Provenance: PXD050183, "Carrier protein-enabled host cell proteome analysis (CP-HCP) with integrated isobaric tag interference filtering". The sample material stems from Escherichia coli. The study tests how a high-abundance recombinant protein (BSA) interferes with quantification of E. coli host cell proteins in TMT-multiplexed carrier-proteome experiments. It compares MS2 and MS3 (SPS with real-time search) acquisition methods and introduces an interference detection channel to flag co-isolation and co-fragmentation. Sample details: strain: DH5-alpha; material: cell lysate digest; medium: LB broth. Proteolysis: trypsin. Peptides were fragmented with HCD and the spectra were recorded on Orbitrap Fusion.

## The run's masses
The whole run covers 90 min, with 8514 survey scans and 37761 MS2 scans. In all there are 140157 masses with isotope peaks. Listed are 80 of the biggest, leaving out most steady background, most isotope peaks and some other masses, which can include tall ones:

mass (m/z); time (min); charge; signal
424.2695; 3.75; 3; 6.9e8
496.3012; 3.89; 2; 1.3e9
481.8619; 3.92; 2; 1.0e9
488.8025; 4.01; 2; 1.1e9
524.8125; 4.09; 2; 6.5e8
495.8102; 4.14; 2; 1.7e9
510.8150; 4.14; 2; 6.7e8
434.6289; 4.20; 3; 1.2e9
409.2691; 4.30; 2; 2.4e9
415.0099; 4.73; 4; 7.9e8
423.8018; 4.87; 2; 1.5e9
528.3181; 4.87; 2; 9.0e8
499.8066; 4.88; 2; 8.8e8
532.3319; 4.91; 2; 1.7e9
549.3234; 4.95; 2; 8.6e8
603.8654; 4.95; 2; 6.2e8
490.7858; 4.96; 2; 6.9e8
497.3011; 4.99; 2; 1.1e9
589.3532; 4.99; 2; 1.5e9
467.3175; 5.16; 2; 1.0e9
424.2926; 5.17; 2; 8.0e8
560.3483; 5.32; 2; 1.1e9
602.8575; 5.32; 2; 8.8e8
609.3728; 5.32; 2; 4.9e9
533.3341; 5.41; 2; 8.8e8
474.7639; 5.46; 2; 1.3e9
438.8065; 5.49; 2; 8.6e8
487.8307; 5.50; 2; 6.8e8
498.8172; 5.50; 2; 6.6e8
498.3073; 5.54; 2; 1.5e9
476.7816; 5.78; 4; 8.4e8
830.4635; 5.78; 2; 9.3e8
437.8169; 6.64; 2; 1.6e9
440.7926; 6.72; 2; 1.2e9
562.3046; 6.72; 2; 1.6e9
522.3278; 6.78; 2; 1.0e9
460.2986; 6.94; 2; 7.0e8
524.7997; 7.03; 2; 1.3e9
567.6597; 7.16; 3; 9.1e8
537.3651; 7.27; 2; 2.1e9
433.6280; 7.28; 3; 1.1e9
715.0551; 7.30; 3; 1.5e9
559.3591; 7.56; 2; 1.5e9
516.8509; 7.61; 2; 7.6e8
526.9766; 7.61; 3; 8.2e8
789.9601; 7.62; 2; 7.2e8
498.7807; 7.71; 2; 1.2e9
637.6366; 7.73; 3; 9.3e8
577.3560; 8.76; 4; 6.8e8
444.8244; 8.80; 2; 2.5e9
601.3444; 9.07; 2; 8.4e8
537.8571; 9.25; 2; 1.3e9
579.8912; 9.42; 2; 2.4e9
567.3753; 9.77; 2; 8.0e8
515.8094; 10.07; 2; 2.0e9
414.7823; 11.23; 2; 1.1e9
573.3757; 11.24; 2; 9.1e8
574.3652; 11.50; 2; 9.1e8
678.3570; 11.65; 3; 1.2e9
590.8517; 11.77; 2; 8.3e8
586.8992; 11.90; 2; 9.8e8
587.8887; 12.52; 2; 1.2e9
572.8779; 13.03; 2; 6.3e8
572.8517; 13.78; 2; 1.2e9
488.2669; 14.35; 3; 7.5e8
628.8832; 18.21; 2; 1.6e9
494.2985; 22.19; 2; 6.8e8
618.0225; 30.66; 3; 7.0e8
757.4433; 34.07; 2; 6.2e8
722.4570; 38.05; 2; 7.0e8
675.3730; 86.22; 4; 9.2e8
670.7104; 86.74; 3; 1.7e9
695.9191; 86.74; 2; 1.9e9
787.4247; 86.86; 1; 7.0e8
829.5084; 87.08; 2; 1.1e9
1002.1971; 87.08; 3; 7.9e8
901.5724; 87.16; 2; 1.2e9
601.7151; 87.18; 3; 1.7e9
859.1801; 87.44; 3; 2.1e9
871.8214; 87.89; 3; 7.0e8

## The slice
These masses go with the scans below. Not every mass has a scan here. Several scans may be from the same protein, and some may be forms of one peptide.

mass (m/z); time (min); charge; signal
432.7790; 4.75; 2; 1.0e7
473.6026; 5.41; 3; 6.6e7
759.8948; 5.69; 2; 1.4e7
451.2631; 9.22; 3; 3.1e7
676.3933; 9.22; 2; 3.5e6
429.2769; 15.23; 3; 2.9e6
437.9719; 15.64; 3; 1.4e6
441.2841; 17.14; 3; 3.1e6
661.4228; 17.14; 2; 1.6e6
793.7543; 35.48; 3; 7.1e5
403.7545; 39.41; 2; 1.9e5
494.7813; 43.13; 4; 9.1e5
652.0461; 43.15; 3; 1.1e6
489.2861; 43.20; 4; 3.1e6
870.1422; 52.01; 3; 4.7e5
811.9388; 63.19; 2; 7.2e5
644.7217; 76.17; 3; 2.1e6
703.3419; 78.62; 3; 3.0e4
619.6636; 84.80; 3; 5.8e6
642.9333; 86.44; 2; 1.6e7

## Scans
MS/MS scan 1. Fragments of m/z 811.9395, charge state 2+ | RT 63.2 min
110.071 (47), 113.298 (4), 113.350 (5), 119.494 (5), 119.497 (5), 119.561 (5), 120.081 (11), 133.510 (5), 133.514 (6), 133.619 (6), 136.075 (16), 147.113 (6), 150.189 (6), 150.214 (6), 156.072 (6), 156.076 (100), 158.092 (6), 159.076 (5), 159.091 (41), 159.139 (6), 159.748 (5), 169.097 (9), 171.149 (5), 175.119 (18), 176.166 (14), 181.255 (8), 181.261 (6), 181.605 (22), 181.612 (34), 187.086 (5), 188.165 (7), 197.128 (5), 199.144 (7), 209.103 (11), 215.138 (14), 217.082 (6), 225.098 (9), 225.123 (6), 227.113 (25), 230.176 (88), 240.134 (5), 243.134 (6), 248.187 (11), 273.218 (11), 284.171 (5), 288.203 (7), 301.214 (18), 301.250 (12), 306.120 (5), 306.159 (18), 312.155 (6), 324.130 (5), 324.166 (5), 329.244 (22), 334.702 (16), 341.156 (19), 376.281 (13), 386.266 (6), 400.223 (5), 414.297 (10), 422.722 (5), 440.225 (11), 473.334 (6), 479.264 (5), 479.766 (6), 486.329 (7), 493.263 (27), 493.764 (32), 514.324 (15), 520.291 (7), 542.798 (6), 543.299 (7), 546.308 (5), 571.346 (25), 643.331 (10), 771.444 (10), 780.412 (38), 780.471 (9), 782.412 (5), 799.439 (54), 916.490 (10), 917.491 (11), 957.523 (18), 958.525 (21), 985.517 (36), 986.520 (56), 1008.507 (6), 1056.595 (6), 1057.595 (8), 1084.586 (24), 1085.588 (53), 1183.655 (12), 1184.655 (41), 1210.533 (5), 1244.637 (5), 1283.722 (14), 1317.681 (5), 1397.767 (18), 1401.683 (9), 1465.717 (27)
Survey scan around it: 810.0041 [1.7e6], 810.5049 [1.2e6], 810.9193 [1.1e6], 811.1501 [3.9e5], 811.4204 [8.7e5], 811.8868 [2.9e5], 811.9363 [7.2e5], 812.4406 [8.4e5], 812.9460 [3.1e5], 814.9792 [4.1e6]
Annotation:
ion	m/z
H immonium	110.071
y1	156.076
W immonium	159.091
y2-H2O	209.103
y2	227.113
a1	301.250
y3-NH3	324.130
b1	329.244
y3	341.156
b2	386.266
y4	440.225
a3	486.329
b3	514.324
b4	571.346
a6	771.444
b6-NH3	782.412
b6	799.439
a7	957.523
a7 isotope	958.525
b7	985.517
a8	1056.595
b8	1084.586
b9	1183.655
Best hit: [TMT6plex]-VGQGPMWVVVNAH
Match confidence: 99%

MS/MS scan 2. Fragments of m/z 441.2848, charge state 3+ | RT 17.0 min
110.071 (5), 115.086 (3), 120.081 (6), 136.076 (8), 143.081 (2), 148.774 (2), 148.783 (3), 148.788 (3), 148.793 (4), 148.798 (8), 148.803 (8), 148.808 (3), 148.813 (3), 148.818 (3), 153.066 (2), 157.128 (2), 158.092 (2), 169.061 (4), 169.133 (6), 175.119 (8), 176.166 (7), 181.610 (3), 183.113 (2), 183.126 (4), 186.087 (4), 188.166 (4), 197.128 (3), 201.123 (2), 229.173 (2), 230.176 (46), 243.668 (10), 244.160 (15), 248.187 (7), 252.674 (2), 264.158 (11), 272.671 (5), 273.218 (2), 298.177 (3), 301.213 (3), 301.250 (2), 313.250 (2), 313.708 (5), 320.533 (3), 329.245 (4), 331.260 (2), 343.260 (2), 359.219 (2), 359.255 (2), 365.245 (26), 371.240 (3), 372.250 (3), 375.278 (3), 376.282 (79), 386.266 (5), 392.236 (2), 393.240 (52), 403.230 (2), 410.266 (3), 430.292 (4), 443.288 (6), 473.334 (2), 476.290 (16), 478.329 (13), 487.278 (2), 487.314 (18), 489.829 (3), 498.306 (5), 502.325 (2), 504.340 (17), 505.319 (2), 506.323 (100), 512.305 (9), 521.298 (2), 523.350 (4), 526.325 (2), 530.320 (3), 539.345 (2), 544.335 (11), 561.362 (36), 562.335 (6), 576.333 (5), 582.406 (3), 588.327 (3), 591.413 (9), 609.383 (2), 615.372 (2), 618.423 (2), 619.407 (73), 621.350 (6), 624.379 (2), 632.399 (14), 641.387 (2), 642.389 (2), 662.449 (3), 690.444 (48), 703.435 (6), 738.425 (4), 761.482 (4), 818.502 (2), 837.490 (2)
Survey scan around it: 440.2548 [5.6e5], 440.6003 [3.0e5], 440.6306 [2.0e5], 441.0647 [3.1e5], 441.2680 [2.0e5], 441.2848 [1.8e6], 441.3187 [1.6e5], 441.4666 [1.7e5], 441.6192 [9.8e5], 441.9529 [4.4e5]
Annotation:
ion	m/z
internal AA-CO	115.086
Y immonium	136.076
internal AA	143.081
internal GQ-CO	158.092
internal GQ	186.087
y2-NH3++	244.160
y2++	252.674
y3-NH3++	272.671
y1-NH3	359.255
a1	365.245
y1	376.282
b1	393.240
a2	478.329
y2-NH3	487.314
y2	504.340
b2	506.323
y3-NH3	544.335
y3	561.362
a3	591.413
y4-NH3	615.372
b3	619.407
y4	632.399
a4	662.449
b4	690.444
y5	703.435
b5	761.482
b6	818.502
Best hit: [TMT6plex]-YLIAAGQK[TMT6plex]
Match confidence: 99%

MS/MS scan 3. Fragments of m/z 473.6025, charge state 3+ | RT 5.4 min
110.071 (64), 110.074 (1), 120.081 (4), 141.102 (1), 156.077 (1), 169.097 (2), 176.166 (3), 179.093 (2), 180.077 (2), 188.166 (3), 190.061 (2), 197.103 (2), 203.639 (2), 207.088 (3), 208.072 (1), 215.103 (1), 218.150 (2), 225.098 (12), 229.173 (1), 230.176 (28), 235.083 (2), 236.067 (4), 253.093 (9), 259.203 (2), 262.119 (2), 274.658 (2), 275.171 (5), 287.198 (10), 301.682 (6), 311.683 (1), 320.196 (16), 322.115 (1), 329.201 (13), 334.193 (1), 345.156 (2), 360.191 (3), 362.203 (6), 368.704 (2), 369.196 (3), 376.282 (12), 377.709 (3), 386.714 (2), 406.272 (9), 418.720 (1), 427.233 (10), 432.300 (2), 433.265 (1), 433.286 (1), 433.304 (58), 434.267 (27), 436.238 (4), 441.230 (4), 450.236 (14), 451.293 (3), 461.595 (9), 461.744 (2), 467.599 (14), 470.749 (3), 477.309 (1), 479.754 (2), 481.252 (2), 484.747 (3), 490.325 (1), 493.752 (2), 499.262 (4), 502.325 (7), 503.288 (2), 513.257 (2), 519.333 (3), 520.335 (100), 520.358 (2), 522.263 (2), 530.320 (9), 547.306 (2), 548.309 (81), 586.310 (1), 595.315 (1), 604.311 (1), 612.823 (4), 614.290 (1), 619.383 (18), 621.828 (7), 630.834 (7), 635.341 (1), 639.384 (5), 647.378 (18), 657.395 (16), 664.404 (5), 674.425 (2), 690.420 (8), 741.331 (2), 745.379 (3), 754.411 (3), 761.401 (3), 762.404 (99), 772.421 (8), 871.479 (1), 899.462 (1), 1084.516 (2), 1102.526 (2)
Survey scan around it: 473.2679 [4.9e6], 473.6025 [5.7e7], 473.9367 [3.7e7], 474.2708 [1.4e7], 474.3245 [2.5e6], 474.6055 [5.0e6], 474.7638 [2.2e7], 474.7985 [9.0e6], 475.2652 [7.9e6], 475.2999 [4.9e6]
Annotation:
ion	m/z
H immonium	110.071
F immonium	120.081
internal HS-CO	197.103
internal HS-H2O	207.088
internal VD	215.103
internal HS	225.098
internal DH	253.093
internal FN	262.119
b1	287.198
y4-H2O++	320.196
y4++	329.201
y1	376.282
y5-H2O++	377.709
y5++	386.714
a2	406.272
y2	433.304
b2	434.267
b6-H2O++	441.230
b6++	450.236
precursor-H2O+++	467.599
b7-H2O++	484.747
b7++	493.752
y3-H2O	502.325
b8-H2O++	513.257
y3	520.335
b8++	522.263
b3	548.309
a4	619.383
y4-H2O	639.384
b4	647.378
y4	657.395
b5-NH3	745.379
y5-H2O	754.411
b5	762.404
y5	772.421
b6	899.462
Best hit: [TMT6plex]-GFNVDHSGK[TMT6plex]
Match confidence: 99%

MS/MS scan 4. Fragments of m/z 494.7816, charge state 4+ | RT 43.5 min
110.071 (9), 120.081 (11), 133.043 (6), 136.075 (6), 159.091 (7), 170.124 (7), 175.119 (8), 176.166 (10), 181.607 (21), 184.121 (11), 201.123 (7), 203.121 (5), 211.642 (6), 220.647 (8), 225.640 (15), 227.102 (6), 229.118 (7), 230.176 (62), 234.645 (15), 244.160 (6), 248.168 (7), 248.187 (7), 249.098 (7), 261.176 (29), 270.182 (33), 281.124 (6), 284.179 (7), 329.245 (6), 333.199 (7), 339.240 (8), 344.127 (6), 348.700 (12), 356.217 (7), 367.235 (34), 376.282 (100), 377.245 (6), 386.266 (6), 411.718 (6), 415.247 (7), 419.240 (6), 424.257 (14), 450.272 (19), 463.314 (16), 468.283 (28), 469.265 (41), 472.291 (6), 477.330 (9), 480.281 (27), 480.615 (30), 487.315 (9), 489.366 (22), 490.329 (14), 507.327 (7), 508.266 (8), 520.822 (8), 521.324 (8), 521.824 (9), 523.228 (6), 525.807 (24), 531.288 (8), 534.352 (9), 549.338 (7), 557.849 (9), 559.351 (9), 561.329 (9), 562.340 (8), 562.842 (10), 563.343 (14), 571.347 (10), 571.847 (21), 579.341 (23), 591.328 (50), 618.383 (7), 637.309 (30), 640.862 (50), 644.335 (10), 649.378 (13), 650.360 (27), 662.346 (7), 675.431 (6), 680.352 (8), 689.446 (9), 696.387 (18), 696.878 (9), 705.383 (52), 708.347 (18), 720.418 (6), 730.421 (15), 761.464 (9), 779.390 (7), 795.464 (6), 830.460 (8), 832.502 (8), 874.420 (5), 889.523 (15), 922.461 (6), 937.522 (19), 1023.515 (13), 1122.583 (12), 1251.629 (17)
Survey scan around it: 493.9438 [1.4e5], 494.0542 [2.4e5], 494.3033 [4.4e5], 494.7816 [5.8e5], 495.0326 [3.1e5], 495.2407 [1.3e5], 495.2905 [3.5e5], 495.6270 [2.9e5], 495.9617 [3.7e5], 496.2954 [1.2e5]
Annotation:
ion	m/z
H immonium	110.071
b1++	184.121
b2-H2O++	225.640
b2++	234.645
b3++	284.179
a1	339.240
b4++	348.700
b1	367.235
y1	376.282
b2-H2O	450.272
b2	468.283
y6++	469.265
y2	489.366
y7++	525.807
b3-H2O	549.338
y8++	591.328
y9++	640.862
b9++	644.335
y4	689.446
b4	696.387
y10-NH3++	696.878
y10++	705.383
b5	795.464
y6	937.522
Best hit: [TMT6plex]-HTVEVMIPEAEIK[TMT6plex] and a sodium ion in place of a proton (+21.982 Da), position not fixed by the fragments
Match confidence: 90%

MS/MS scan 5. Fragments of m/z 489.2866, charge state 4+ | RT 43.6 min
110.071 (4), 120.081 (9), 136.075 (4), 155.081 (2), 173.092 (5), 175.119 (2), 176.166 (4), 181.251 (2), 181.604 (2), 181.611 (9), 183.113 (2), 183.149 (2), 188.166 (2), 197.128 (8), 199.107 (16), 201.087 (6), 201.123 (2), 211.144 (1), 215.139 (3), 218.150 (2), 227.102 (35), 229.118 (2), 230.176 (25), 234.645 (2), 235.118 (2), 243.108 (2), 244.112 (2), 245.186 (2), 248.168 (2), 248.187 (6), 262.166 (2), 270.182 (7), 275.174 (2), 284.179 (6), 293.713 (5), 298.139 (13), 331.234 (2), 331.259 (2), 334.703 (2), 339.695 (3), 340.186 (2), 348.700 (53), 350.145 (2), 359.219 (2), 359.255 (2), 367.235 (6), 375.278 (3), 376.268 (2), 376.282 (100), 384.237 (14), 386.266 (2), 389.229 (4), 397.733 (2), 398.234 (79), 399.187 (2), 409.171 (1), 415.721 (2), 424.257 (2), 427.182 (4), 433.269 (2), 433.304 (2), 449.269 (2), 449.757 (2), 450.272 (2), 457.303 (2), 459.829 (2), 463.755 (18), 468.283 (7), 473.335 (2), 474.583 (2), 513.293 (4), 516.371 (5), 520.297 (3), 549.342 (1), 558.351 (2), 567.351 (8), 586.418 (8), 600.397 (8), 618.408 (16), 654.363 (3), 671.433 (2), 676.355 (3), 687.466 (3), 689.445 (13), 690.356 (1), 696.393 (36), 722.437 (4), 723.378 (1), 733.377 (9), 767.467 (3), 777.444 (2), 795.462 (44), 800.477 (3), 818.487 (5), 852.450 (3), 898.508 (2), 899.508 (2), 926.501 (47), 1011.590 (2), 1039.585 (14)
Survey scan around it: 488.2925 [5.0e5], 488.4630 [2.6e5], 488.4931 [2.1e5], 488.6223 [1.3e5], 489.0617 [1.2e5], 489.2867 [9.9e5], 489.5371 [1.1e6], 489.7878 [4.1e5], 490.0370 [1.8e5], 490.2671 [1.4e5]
Compared with scan 4, the neutral mass is about 21.98 Da lighter. Shared peaks include scan 4's b2, b2++, b3++, b4, b4++, b5, y1 and y4.
Annotation:
ion	m/z
H immonium	110.071
internal EA-CO	173.092
internal TV-H2O	183.113
internal IP-CO	183.149
internal PE-CO	199.107
internal EA	201.087
internal TV	201.123
internal IP	211.144
internal PE	227.102
internal VE	229.118
b2++	234.645
y2++	245.186
b3-H2O++	275.174
b3++	284.179
internal PEA	298.139
b4-H2O++	339.695
b4++	348.700
y1-NH3	359.255
b1	367.235
y1	376.282
b5-H2O++	389.229
y12++++	397.733
b5++	398.234
y6-H2O++	449.269
y6-NH3++	449.757
b2-H2O	450.272
b6++	463.755
b2	468.283
b7++	520.297
b3-H2O	549.342
b3	567.351
y3-H2O	600.397
y3	618.408
y4-H2O	671.433
y4	689.445
b4	696.393
b11++	733.377
a5	767.467
b5-H2O	777.444
b5	795.462
y5-H2O	800.477
y5	818.487
y6-NH3	898.508
y6-NH3 isotope	899.508
b6	926.501
y7-NH3	1011.590
b7	1039.585
Best hit: [TMT6plex]-HTVEVMIPEAEIK[TMT6plex]
Match confidence: 99%

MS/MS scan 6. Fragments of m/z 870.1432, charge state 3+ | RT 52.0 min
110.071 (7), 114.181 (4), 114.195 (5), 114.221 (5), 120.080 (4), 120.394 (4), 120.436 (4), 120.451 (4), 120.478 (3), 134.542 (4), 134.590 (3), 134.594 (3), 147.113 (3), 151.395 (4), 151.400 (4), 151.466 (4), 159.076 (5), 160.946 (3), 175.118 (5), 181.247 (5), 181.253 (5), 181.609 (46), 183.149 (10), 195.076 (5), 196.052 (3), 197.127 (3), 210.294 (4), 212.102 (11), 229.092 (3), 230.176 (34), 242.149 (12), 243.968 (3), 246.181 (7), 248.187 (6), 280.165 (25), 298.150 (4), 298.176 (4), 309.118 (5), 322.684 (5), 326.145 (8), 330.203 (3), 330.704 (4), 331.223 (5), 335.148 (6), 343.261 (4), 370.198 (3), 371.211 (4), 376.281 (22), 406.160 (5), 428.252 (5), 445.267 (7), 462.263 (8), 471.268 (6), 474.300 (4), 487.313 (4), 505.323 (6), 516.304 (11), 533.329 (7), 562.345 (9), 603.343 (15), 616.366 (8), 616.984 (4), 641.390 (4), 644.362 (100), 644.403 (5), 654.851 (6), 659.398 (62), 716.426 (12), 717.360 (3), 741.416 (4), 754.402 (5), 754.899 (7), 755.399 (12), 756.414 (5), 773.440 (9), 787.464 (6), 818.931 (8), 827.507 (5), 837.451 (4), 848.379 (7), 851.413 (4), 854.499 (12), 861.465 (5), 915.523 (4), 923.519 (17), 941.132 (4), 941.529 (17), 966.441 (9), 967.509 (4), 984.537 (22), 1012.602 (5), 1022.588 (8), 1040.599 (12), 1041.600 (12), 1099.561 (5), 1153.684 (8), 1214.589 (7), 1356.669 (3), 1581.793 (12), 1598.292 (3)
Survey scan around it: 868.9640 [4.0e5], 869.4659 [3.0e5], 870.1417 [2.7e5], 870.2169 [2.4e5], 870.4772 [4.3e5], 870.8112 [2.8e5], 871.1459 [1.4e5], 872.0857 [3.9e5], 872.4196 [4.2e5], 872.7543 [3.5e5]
Annotation:
ion	m/z
internal PIS	298.176
y4++	330.203
b1	331.223
y1	376.281
internal SVIQ	428.252
b2	445.267
y2-H2O	487.313
y2	505.323
b3	516.304
y3	562.345
a4	616.366
y4-H2O	641.390
b4	644.362
y4	659.398
b5	741.416
y5-NH3	756.414
y5	773.440
b6	854.499
b7-H2O	923.519
b7	941.529
y7-NH3	967.509
y7	984.537
a8	1012.602
b8-H2O	1022.588
b8	1040.599
b8 isotope	1041.600
y8	1099.561
b9	1153.684
y9	1214.589
Best hit: [TMT6plex]-TNAQPISVIQIDDPNNPGEK[TMT6plex]
Match confidence: 99%

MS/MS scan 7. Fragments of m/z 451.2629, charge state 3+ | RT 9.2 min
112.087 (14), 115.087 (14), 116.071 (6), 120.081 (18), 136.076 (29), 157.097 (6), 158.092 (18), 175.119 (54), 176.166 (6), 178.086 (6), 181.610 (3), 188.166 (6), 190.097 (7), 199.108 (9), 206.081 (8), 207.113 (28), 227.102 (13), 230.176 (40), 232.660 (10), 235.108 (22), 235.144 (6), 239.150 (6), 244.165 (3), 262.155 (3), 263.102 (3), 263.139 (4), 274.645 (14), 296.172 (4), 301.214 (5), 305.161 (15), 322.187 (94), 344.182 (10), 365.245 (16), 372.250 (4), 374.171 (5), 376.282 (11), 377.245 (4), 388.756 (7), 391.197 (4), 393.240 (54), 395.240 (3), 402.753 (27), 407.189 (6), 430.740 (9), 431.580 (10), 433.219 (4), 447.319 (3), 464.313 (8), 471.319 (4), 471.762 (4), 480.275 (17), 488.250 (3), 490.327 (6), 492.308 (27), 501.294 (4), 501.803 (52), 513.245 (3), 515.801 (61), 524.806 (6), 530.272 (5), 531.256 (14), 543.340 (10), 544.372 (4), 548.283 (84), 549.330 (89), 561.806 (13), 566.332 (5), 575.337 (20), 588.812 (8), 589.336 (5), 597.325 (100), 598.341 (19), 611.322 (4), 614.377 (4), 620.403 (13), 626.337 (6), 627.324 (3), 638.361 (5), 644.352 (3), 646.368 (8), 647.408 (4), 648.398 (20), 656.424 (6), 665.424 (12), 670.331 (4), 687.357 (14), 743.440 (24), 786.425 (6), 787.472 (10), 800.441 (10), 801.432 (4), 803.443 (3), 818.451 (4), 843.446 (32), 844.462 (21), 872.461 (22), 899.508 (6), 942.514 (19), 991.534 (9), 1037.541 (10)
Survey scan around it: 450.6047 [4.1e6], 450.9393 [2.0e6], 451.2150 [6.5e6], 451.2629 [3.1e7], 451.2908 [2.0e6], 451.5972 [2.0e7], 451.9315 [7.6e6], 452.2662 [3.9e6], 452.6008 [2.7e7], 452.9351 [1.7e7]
Annotation:
ion	m/z
R-NH3 immonium	112.087
F immonium	120.081
Y immonium	136.076
internal VG	157.097
y1-NH3	158.092
y1	175.119
internal PE-CO	199.108
internal PE	227.102
y4++	274.645
y2-NH3	305.161
y2	322.187
y5-NH3++	344.182
a1	365.245
internal PEF	374.171
b1	393.240
b5++	402.753
y7++	430.740
y3-H2O	433.219
a2	464.313
y8-NH3++	471.762
y8++	480.275
b2	492.308
b7++	515.801
y4-H2O	530.272
y4-NH3	531.256
y4	548.283
b3	549.330
b8++	589.336
a4	620.403
b4	648.398
y5-NH3	687.357
y6-NH3	786.425
b5-NH3	787.472
y6	803.443
y7-NH3	843.446
y8-NH3	942.514
Best hit: [TMT6plex]-YVGVRPEFR
Match confidence: 99%

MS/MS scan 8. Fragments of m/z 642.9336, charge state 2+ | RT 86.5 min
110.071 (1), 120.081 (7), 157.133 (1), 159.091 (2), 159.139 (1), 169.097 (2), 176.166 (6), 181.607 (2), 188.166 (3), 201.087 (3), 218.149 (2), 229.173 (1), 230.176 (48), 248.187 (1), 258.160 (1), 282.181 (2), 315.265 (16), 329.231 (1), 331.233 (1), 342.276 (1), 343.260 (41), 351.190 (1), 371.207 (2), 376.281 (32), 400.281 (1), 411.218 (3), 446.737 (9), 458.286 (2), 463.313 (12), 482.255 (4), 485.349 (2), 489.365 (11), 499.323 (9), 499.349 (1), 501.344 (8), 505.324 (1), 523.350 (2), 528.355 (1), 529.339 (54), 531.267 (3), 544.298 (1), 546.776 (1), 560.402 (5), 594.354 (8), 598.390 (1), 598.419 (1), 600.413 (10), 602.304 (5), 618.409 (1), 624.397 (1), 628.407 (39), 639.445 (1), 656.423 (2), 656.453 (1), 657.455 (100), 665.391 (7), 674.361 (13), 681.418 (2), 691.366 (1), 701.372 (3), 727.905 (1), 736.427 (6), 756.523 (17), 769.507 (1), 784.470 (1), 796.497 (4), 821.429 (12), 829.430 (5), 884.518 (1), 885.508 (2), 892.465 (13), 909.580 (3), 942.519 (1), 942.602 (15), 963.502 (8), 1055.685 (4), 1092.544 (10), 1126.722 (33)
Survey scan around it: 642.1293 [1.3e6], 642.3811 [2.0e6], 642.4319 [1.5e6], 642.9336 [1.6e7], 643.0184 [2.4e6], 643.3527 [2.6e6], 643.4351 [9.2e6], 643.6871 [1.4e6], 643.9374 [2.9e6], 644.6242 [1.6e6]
Annotation:
ion	m/z
W immonium	159.091
internal PA	169.097
a1	315.265
y4++	329.231
b1	343.260
y1	376.281
y2	489.365
a2	501.344
b2	529.339
y3	560.402
a3	600.413
b3	628.407
y4-H2O	639.445
y4	657.455
y5	756.523
b5	796.497
b6	909.580
y6	942.602
Best hit: [TMT6plex]-LWVPALK[TMT6plex]
Match confidence: 99%

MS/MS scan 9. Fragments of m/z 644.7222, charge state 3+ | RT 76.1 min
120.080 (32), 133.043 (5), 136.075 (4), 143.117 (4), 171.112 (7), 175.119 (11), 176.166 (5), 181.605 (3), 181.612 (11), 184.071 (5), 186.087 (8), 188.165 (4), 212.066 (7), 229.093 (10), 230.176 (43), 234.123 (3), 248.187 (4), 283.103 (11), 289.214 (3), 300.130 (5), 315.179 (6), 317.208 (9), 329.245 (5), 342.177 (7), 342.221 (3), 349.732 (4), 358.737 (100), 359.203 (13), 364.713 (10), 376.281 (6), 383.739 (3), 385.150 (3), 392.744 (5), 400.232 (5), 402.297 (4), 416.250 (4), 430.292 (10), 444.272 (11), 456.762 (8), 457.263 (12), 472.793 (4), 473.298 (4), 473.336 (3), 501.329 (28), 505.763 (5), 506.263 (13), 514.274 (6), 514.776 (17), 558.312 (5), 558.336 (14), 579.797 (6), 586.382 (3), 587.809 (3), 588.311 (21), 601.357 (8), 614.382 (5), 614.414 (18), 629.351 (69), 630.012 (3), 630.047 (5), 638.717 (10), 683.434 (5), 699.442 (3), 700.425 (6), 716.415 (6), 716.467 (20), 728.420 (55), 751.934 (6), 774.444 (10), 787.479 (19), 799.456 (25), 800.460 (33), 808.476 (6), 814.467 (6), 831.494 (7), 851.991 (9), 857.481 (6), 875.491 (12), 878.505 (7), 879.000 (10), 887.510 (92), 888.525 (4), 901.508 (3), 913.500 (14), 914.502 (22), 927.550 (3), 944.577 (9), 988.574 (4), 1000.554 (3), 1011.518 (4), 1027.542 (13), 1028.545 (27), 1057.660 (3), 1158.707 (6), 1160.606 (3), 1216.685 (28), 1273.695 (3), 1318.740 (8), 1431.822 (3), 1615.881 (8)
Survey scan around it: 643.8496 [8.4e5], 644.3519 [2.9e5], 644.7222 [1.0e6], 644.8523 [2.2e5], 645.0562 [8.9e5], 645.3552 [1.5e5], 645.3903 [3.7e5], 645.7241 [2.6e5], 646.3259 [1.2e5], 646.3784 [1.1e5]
Annotation:
ion	m/z
C(cam) immonium	133.043
y1	175.119
a1	289.214
b1	317.208
y3-NH3	342.177
y4-H2O++	349.732
y4++	358.737
y3	359.203
a2	402.297
y5++	416.250
b2	430.292
y6++	472.793
y6++ isotope	473.298
a3	473.336
b3	501.329
internal LDK[TMT6plex]	586.382
b4	614.414
precursor-H2O+++	638.717
internal LDK[TMT6plex]P	683.434
y4-NH3	699.442
y10++	716.415
y4	716.467
y11++	751.934
b5	774.444
b10++	787.479
y12++	808.476
y5-NH3	814.467
y5	831.494
b6-H2O	857.481
b6	875.491
y6-NH3	927.550
y6	944.577
b7	988.574
y7	1057.660
y8	1158.707
b9	1216.685
y9	1318.740
y10	1431.822
Best hit: [TMT6plex]-SLAIC[Carbamidomethyl]TLLDK[TMT6plex]PSR
Match confidence: 99%

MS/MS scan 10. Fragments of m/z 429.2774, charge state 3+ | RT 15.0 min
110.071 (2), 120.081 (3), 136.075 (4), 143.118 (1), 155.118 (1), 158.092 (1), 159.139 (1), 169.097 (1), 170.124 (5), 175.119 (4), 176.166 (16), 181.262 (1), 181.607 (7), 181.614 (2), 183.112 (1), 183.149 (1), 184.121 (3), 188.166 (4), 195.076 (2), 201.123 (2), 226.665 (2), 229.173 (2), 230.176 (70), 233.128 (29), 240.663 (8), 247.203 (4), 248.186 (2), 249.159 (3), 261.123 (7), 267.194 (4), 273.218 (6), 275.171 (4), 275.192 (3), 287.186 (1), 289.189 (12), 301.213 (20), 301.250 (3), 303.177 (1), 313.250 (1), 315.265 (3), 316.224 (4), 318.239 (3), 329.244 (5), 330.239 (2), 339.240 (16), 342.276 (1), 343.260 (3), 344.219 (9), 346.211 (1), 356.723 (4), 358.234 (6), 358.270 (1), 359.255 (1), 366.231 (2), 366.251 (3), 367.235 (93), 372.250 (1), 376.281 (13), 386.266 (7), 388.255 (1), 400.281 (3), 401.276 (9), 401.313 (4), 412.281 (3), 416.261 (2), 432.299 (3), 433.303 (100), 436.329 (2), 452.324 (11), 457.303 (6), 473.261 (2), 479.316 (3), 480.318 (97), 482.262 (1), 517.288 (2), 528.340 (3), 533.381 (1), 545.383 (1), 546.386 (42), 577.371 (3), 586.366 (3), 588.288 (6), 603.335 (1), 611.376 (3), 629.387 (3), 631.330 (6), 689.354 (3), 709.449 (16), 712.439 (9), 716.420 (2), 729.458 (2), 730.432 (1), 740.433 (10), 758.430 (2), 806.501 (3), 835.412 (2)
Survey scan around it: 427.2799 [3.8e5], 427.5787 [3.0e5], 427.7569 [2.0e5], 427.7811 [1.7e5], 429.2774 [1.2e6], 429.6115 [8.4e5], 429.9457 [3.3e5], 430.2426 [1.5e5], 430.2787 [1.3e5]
Annotation:
ion	m/z
H immonium	110.071
Y immonium	136.075
b1++	184.121
b2++	240.663
b3++	289.189
a1	339.240
y1-H2O	358.270
y1-NH3	359.255
b1	367.235
y1	376.281
y2	433.303
a2	452.324
b2	480.318
y3	546.386
b3	577.371
y4	709.449
a4	712.439
b4	740.433
y5	806.501
Best hit: [TMT6plex]-HLPYIGK[TMT6plex]
Match confidence: 98%

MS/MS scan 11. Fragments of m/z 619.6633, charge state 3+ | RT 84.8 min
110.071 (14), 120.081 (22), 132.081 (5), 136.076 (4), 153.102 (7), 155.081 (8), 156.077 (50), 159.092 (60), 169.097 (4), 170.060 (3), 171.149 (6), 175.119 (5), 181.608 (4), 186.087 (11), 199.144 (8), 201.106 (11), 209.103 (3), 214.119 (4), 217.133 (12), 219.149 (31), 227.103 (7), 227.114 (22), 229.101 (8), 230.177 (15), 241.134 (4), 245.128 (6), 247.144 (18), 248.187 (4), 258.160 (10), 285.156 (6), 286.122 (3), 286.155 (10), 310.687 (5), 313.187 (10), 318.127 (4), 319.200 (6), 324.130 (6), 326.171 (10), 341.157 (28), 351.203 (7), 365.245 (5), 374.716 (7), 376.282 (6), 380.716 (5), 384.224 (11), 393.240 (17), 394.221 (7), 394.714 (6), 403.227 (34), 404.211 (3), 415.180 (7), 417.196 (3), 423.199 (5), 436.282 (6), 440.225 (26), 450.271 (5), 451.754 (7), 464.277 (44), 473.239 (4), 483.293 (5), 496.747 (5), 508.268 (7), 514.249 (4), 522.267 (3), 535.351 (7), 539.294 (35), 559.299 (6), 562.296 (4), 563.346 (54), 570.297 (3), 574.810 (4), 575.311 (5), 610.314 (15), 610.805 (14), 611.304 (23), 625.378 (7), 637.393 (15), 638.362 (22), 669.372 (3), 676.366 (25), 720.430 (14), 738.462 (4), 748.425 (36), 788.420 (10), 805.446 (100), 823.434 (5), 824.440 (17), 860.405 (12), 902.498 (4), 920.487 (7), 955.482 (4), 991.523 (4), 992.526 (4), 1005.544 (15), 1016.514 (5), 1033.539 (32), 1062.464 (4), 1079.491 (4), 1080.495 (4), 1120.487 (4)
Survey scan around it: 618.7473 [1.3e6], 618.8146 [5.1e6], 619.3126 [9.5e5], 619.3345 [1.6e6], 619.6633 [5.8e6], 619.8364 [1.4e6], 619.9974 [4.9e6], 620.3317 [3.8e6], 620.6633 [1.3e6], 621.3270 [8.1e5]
Against scan 1, the neutral mass is about 234.10 Da heavier. The peaks in common include scan 1's y1, y2, y3 and y4. Shifted by that mass: that scan's b3 to 748.425 (b5 here), b4 to 805.446 (b6 here), b6 to 1033.539 (b8 here).
Annotation:
ion	m/z
H immonium	110.071
Y immonium	136.076
internal GP	155.081
y1	156.077
W immonium	159.092
internal VV-CO	171.149
internal GQ	186.087
internal VV	199.144
internal PM-CO	201.106
y2-H2O	209.103
internal VN	214.119
y2	227.114
internal PM	229.101
internal WV-CO	258.160
internal VGQ	285.156
internal GPM	286.122
internal WV	286.155
internal VVN	313.187
internal MW	318.127
y3-NH3	324.130
y3	341.157
internal VVNA	384.224
y7-NH3++	404.211
internal PMW	415.180
internal MWV	417.196
y4-NH3	423.199
y4	440.225
internal PMWV	514.249
y5-NH3	522.267
y5	539.294
y6	638.362
b5	748.425
b6-NH3	788.420
b6	805.446
y7	824.440
b7	902.498
y8	955.482
a8	1005.544
b8-NH3	1016.514
b8	1033.539
Best hit: [TMT6plex]-YAVGQGPMWVVVNAH
Match confidence: 99%

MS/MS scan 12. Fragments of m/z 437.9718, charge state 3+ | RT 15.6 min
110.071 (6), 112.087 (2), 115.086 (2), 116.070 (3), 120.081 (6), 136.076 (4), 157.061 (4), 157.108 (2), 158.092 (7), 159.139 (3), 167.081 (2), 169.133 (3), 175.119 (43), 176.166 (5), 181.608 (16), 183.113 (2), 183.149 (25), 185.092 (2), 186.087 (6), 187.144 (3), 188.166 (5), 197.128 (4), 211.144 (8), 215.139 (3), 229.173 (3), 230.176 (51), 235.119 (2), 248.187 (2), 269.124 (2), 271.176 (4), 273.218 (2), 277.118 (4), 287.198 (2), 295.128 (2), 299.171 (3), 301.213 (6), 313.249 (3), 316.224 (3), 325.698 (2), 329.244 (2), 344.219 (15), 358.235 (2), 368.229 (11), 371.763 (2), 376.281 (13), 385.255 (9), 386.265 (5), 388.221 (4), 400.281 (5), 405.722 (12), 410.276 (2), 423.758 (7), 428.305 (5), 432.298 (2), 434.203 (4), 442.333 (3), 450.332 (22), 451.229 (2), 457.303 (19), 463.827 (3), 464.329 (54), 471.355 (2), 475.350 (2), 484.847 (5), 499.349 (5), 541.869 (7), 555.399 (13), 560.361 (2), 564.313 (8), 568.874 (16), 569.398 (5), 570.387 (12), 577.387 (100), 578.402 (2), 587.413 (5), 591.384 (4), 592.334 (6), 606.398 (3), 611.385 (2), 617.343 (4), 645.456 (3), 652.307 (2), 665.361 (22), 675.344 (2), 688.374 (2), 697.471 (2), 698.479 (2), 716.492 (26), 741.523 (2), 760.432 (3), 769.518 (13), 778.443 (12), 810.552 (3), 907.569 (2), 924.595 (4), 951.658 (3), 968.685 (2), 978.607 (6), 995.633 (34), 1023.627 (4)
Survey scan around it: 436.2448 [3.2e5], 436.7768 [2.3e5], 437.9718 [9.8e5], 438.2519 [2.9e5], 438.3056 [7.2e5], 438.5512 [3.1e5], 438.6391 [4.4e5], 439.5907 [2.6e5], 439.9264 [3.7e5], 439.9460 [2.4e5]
Annotation:
ion	m/z
R-NH3 immonium	112.087
y1-H2O	157.108
y1-NH3	158.092
y1	175.119
y2-NH3	271.176
a1	316.224
b1	344.219
y3-NH3	368.229
y4++	371.763
y3	385.255
y5++	428.305
precursor-NH3+++	432.298
b2	457.303
b4++	464.329
y6++	484.847
b6++	569.398
b3	570.387
y6-NH3	951.658
y6	968.685
Best hit: [TMT6plex]-NLLK[TMT6plex]PLR
Match confidence: 95%

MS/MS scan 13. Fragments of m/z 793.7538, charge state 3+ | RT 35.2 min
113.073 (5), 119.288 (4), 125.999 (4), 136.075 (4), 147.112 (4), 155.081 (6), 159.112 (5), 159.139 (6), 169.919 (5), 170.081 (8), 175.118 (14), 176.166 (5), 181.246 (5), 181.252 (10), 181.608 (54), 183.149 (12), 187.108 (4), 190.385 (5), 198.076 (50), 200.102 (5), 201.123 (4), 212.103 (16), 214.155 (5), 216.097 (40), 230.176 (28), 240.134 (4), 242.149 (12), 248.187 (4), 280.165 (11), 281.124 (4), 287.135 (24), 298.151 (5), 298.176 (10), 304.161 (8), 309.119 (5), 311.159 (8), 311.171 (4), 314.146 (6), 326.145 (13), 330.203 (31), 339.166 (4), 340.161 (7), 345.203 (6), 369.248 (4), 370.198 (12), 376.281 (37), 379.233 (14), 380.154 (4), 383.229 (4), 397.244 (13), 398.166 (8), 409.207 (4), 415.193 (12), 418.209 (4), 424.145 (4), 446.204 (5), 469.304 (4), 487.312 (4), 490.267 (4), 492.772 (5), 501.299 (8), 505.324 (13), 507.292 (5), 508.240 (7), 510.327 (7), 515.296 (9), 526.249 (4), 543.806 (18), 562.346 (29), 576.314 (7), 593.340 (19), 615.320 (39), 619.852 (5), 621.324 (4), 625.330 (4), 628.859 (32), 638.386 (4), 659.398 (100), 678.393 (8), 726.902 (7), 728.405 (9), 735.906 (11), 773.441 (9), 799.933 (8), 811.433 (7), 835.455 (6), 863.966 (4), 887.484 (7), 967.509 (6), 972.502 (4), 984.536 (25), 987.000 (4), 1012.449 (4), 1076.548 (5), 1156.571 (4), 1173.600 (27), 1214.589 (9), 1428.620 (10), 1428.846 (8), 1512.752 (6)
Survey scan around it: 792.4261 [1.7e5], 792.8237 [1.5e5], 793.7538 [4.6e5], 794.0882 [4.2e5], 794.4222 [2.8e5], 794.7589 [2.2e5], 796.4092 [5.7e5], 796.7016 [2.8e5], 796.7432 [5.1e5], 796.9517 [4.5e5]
Compared with scan 6, this peptide measures about 229.17 Da lighter. Shared peaks include scan 6's y1, y2, y3, y4, y4++, y5, y7 and y9. Moved by the same mass: scan 6's b2 to 216.097, b3 to 287.135, b4 to 415.193, b6 to 625.330, b8 to 811.433.
Annotation:
ion	m/z
b2	216.097
internal PIS-H2O	280.165
b3	287.135
internal PIS	298.176
internal NAQ	314.146
internal PNN	326.145
y4++	330.203
y1	376.281
internal PISV	397.244
b4-NH3	398.166
b4	415.193
y2-H2O	487.312
y7++	492.772
y2	505.324
y3	562.346
b6	625.330
y4	659.398
y5	773.441
b8	811.433
y6	887.484
y7-NH3	967.509
y7	984.536
y9	1214.589
Best hit: TNAQPISVIQIDDPNNPGEK[TMT6plex]
Match confidence: 99%

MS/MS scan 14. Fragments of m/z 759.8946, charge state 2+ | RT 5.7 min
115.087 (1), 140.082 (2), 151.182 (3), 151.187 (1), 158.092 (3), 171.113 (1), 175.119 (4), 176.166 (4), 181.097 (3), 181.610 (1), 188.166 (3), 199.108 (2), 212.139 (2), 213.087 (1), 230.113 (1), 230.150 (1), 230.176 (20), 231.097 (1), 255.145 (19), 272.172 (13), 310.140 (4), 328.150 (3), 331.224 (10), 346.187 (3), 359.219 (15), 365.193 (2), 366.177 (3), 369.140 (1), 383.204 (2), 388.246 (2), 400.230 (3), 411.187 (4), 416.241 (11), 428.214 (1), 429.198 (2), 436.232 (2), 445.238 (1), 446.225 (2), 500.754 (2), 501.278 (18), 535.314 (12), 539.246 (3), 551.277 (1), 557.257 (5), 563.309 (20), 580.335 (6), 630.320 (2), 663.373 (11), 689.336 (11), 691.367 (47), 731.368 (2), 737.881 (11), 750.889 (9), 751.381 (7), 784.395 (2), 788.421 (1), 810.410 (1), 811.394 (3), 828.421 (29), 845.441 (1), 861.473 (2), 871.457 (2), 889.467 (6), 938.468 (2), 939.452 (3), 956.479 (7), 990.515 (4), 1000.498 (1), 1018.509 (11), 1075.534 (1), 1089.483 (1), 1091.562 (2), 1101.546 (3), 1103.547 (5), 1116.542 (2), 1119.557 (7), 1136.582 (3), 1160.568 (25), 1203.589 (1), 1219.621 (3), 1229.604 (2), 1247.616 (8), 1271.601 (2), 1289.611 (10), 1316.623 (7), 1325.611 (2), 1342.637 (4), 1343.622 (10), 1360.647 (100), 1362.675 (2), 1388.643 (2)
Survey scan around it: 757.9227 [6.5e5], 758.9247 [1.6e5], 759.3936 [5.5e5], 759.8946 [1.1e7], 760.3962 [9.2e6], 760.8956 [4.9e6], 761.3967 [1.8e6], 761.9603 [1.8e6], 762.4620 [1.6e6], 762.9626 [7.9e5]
Annotation:
ion	m/z
y1-NH3	158.092
internal PT-CO	171.113
y1	175.119
internal PT-H2O	181.097
internal PT	199.108
internal TE-H2O	213.087
internal TQ	230.113
internal TE	231.097
y2-NH3	255.145
y2	272.172
internal PTE-H2O	310.140
internal PTE	328.150
y3-NH3	383.204
y3	400.230
internal PTET	429.198
y4	501.278
internal PTETQ	557.257
y5	630.320
b4	691.367
y6	731.368
precursor-H2O++	750.889
precursor-NH3++	751.381
b5	788.421
y7-H2O	810.410
y7-NH3	811.394
y7	828.421
a6	861.473
b6-H2O	871.457
b6	889.467
y8-H2O	938.468
y8-NH3	939.452
y8	956.479
a7	990.515
b7-H2O	1000.498
b7	1018.509
a8	1091.562
b8-H2O	1101.546
y9	1103.547
b8	1119.557
y10	1160.568
a9	1219.621
b9-H2O	1229.604
b9	1247.616
Best hit: [TMT6plex]-EGFQPTETQPR
Match confidence: 99%

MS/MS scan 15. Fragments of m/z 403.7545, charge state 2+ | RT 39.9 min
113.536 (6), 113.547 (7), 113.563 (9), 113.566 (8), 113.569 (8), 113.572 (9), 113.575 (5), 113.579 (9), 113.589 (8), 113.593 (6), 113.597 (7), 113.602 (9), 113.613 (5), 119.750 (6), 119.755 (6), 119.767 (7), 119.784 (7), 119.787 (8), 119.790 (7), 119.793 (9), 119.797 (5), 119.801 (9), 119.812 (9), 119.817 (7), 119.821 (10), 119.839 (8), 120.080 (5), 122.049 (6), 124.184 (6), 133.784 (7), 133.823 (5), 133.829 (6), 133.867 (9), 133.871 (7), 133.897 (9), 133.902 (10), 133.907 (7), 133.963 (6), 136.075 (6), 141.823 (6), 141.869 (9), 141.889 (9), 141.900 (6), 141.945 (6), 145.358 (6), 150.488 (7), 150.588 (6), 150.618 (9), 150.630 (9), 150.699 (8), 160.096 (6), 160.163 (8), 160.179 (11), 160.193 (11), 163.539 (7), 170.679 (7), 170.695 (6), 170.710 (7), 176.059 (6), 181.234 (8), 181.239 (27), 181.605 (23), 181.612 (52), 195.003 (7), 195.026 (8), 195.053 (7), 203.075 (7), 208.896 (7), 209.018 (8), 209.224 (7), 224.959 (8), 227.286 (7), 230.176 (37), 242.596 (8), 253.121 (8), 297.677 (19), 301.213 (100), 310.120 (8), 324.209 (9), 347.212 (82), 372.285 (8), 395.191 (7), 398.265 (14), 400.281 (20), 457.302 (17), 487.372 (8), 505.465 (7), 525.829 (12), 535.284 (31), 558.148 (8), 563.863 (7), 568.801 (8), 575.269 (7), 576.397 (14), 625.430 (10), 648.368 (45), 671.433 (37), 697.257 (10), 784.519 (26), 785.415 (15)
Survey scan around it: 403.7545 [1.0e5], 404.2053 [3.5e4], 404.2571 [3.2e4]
Annotation: nothing assigned
Best hit: unknown

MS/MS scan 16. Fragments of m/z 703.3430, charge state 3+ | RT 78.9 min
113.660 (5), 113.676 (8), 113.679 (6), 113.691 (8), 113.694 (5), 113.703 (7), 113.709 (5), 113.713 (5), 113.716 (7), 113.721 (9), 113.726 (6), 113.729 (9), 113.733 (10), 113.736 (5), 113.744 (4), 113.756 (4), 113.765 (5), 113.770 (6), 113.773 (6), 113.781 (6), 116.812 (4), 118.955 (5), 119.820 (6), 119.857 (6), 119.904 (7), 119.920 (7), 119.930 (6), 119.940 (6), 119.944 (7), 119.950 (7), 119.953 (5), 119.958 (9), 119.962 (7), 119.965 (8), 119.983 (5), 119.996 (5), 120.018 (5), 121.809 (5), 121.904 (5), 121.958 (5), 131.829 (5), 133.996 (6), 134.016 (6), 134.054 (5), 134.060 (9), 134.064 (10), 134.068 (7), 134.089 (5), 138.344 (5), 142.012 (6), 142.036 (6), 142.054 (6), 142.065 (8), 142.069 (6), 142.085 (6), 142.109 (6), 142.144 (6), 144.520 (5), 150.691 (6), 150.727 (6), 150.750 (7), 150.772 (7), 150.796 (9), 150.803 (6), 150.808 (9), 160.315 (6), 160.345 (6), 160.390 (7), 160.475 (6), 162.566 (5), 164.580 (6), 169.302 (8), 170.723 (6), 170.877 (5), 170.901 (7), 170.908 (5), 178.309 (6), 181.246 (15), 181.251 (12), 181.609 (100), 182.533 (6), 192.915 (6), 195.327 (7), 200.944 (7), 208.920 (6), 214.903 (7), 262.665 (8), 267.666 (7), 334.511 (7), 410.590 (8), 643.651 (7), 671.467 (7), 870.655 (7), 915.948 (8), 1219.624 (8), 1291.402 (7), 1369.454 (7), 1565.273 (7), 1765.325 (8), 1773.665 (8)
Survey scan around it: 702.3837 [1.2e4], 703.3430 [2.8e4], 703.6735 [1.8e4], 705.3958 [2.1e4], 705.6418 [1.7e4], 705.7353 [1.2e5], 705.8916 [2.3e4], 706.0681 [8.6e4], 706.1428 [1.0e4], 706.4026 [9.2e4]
Annotation: nothing assigned
Best hit: unassigned

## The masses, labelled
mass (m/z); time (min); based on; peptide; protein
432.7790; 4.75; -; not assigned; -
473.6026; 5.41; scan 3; [TMT6plex]-GFNVDHSGK[TMT6plex]; pgl
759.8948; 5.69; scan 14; [TMT6plex]-EGFQPTETQPR; pgl
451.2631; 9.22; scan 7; [TMT6plex]-YVGVRPEFR; pgl
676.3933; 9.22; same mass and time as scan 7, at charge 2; [TMT6plex]-YVGVRPEFR; pgl
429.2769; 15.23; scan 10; [TMT6plex]-HLPYIGK[TMT6plex]; hpt
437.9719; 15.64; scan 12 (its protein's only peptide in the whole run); [TMT6plex]-NLLK[TMT6plex]PLR; yiaJ (rests on one peptide)
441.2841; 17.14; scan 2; [TMT6plex]-YLIAAGQK[TMT6plex]; pgl
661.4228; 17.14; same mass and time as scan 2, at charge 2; [TMT6plex]-YLIAAGQK[TMT6plex]; pgl
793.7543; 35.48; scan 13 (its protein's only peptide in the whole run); TNAQPISVIQIDDPNNPGEK[TMT6plex]; yebY (rests on one peptide)
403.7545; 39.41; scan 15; not assigned; -
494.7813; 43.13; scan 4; [TMT6plex]-HTVEVMIPEAEIK[TMT6plex] with a sodium ion in place of a proton (+21.982 Da); the site is not settled; hpt
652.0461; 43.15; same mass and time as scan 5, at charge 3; [TMT6plex]-HTVEVMIPEAEIK[TMT6plex]; hpt
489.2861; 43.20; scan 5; [TMT6plex]-HTVEVMIPEAEIK[TMT6plex]; hpt
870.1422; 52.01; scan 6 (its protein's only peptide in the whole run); [TMT6plex]-TNAQPISVIQIDDPNNPGEK[TMT6plex]; yebY (rests on one peptide)
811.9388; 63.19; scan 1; [TMT6plex]-VGQGPMWVVVNAH; pgl
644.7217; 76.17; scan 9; [TMT6plex]-SLAIC[Carbamidomethyl]TLLDK[TMT6plex]PSR; hpt
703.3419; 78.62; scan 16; not assigned; -
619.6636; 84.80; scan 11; [TMT6plex]-YAVGQGPMWVVVNAH; pgl
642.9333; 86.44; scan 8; [TMT6plex]-LWVPALK[TMT6plex]; pgl

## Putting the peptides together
- Scans 1, 2, 3, 7, 8, 11 and 14: 7 peptides of 6-phosphogluconolactonase (pgl, P52697). These scans cover residues 51-59, 141-147, 268-295 and 317-331 of its 331 residues.
- Scans 4, 5, 9 and 10: 3 peptides of Hypoxanthine phosphoribosyltransferase (hpt, P0A9M2). These scans cover residues 3-15, 122-134 and 166-172 of its 178 residues.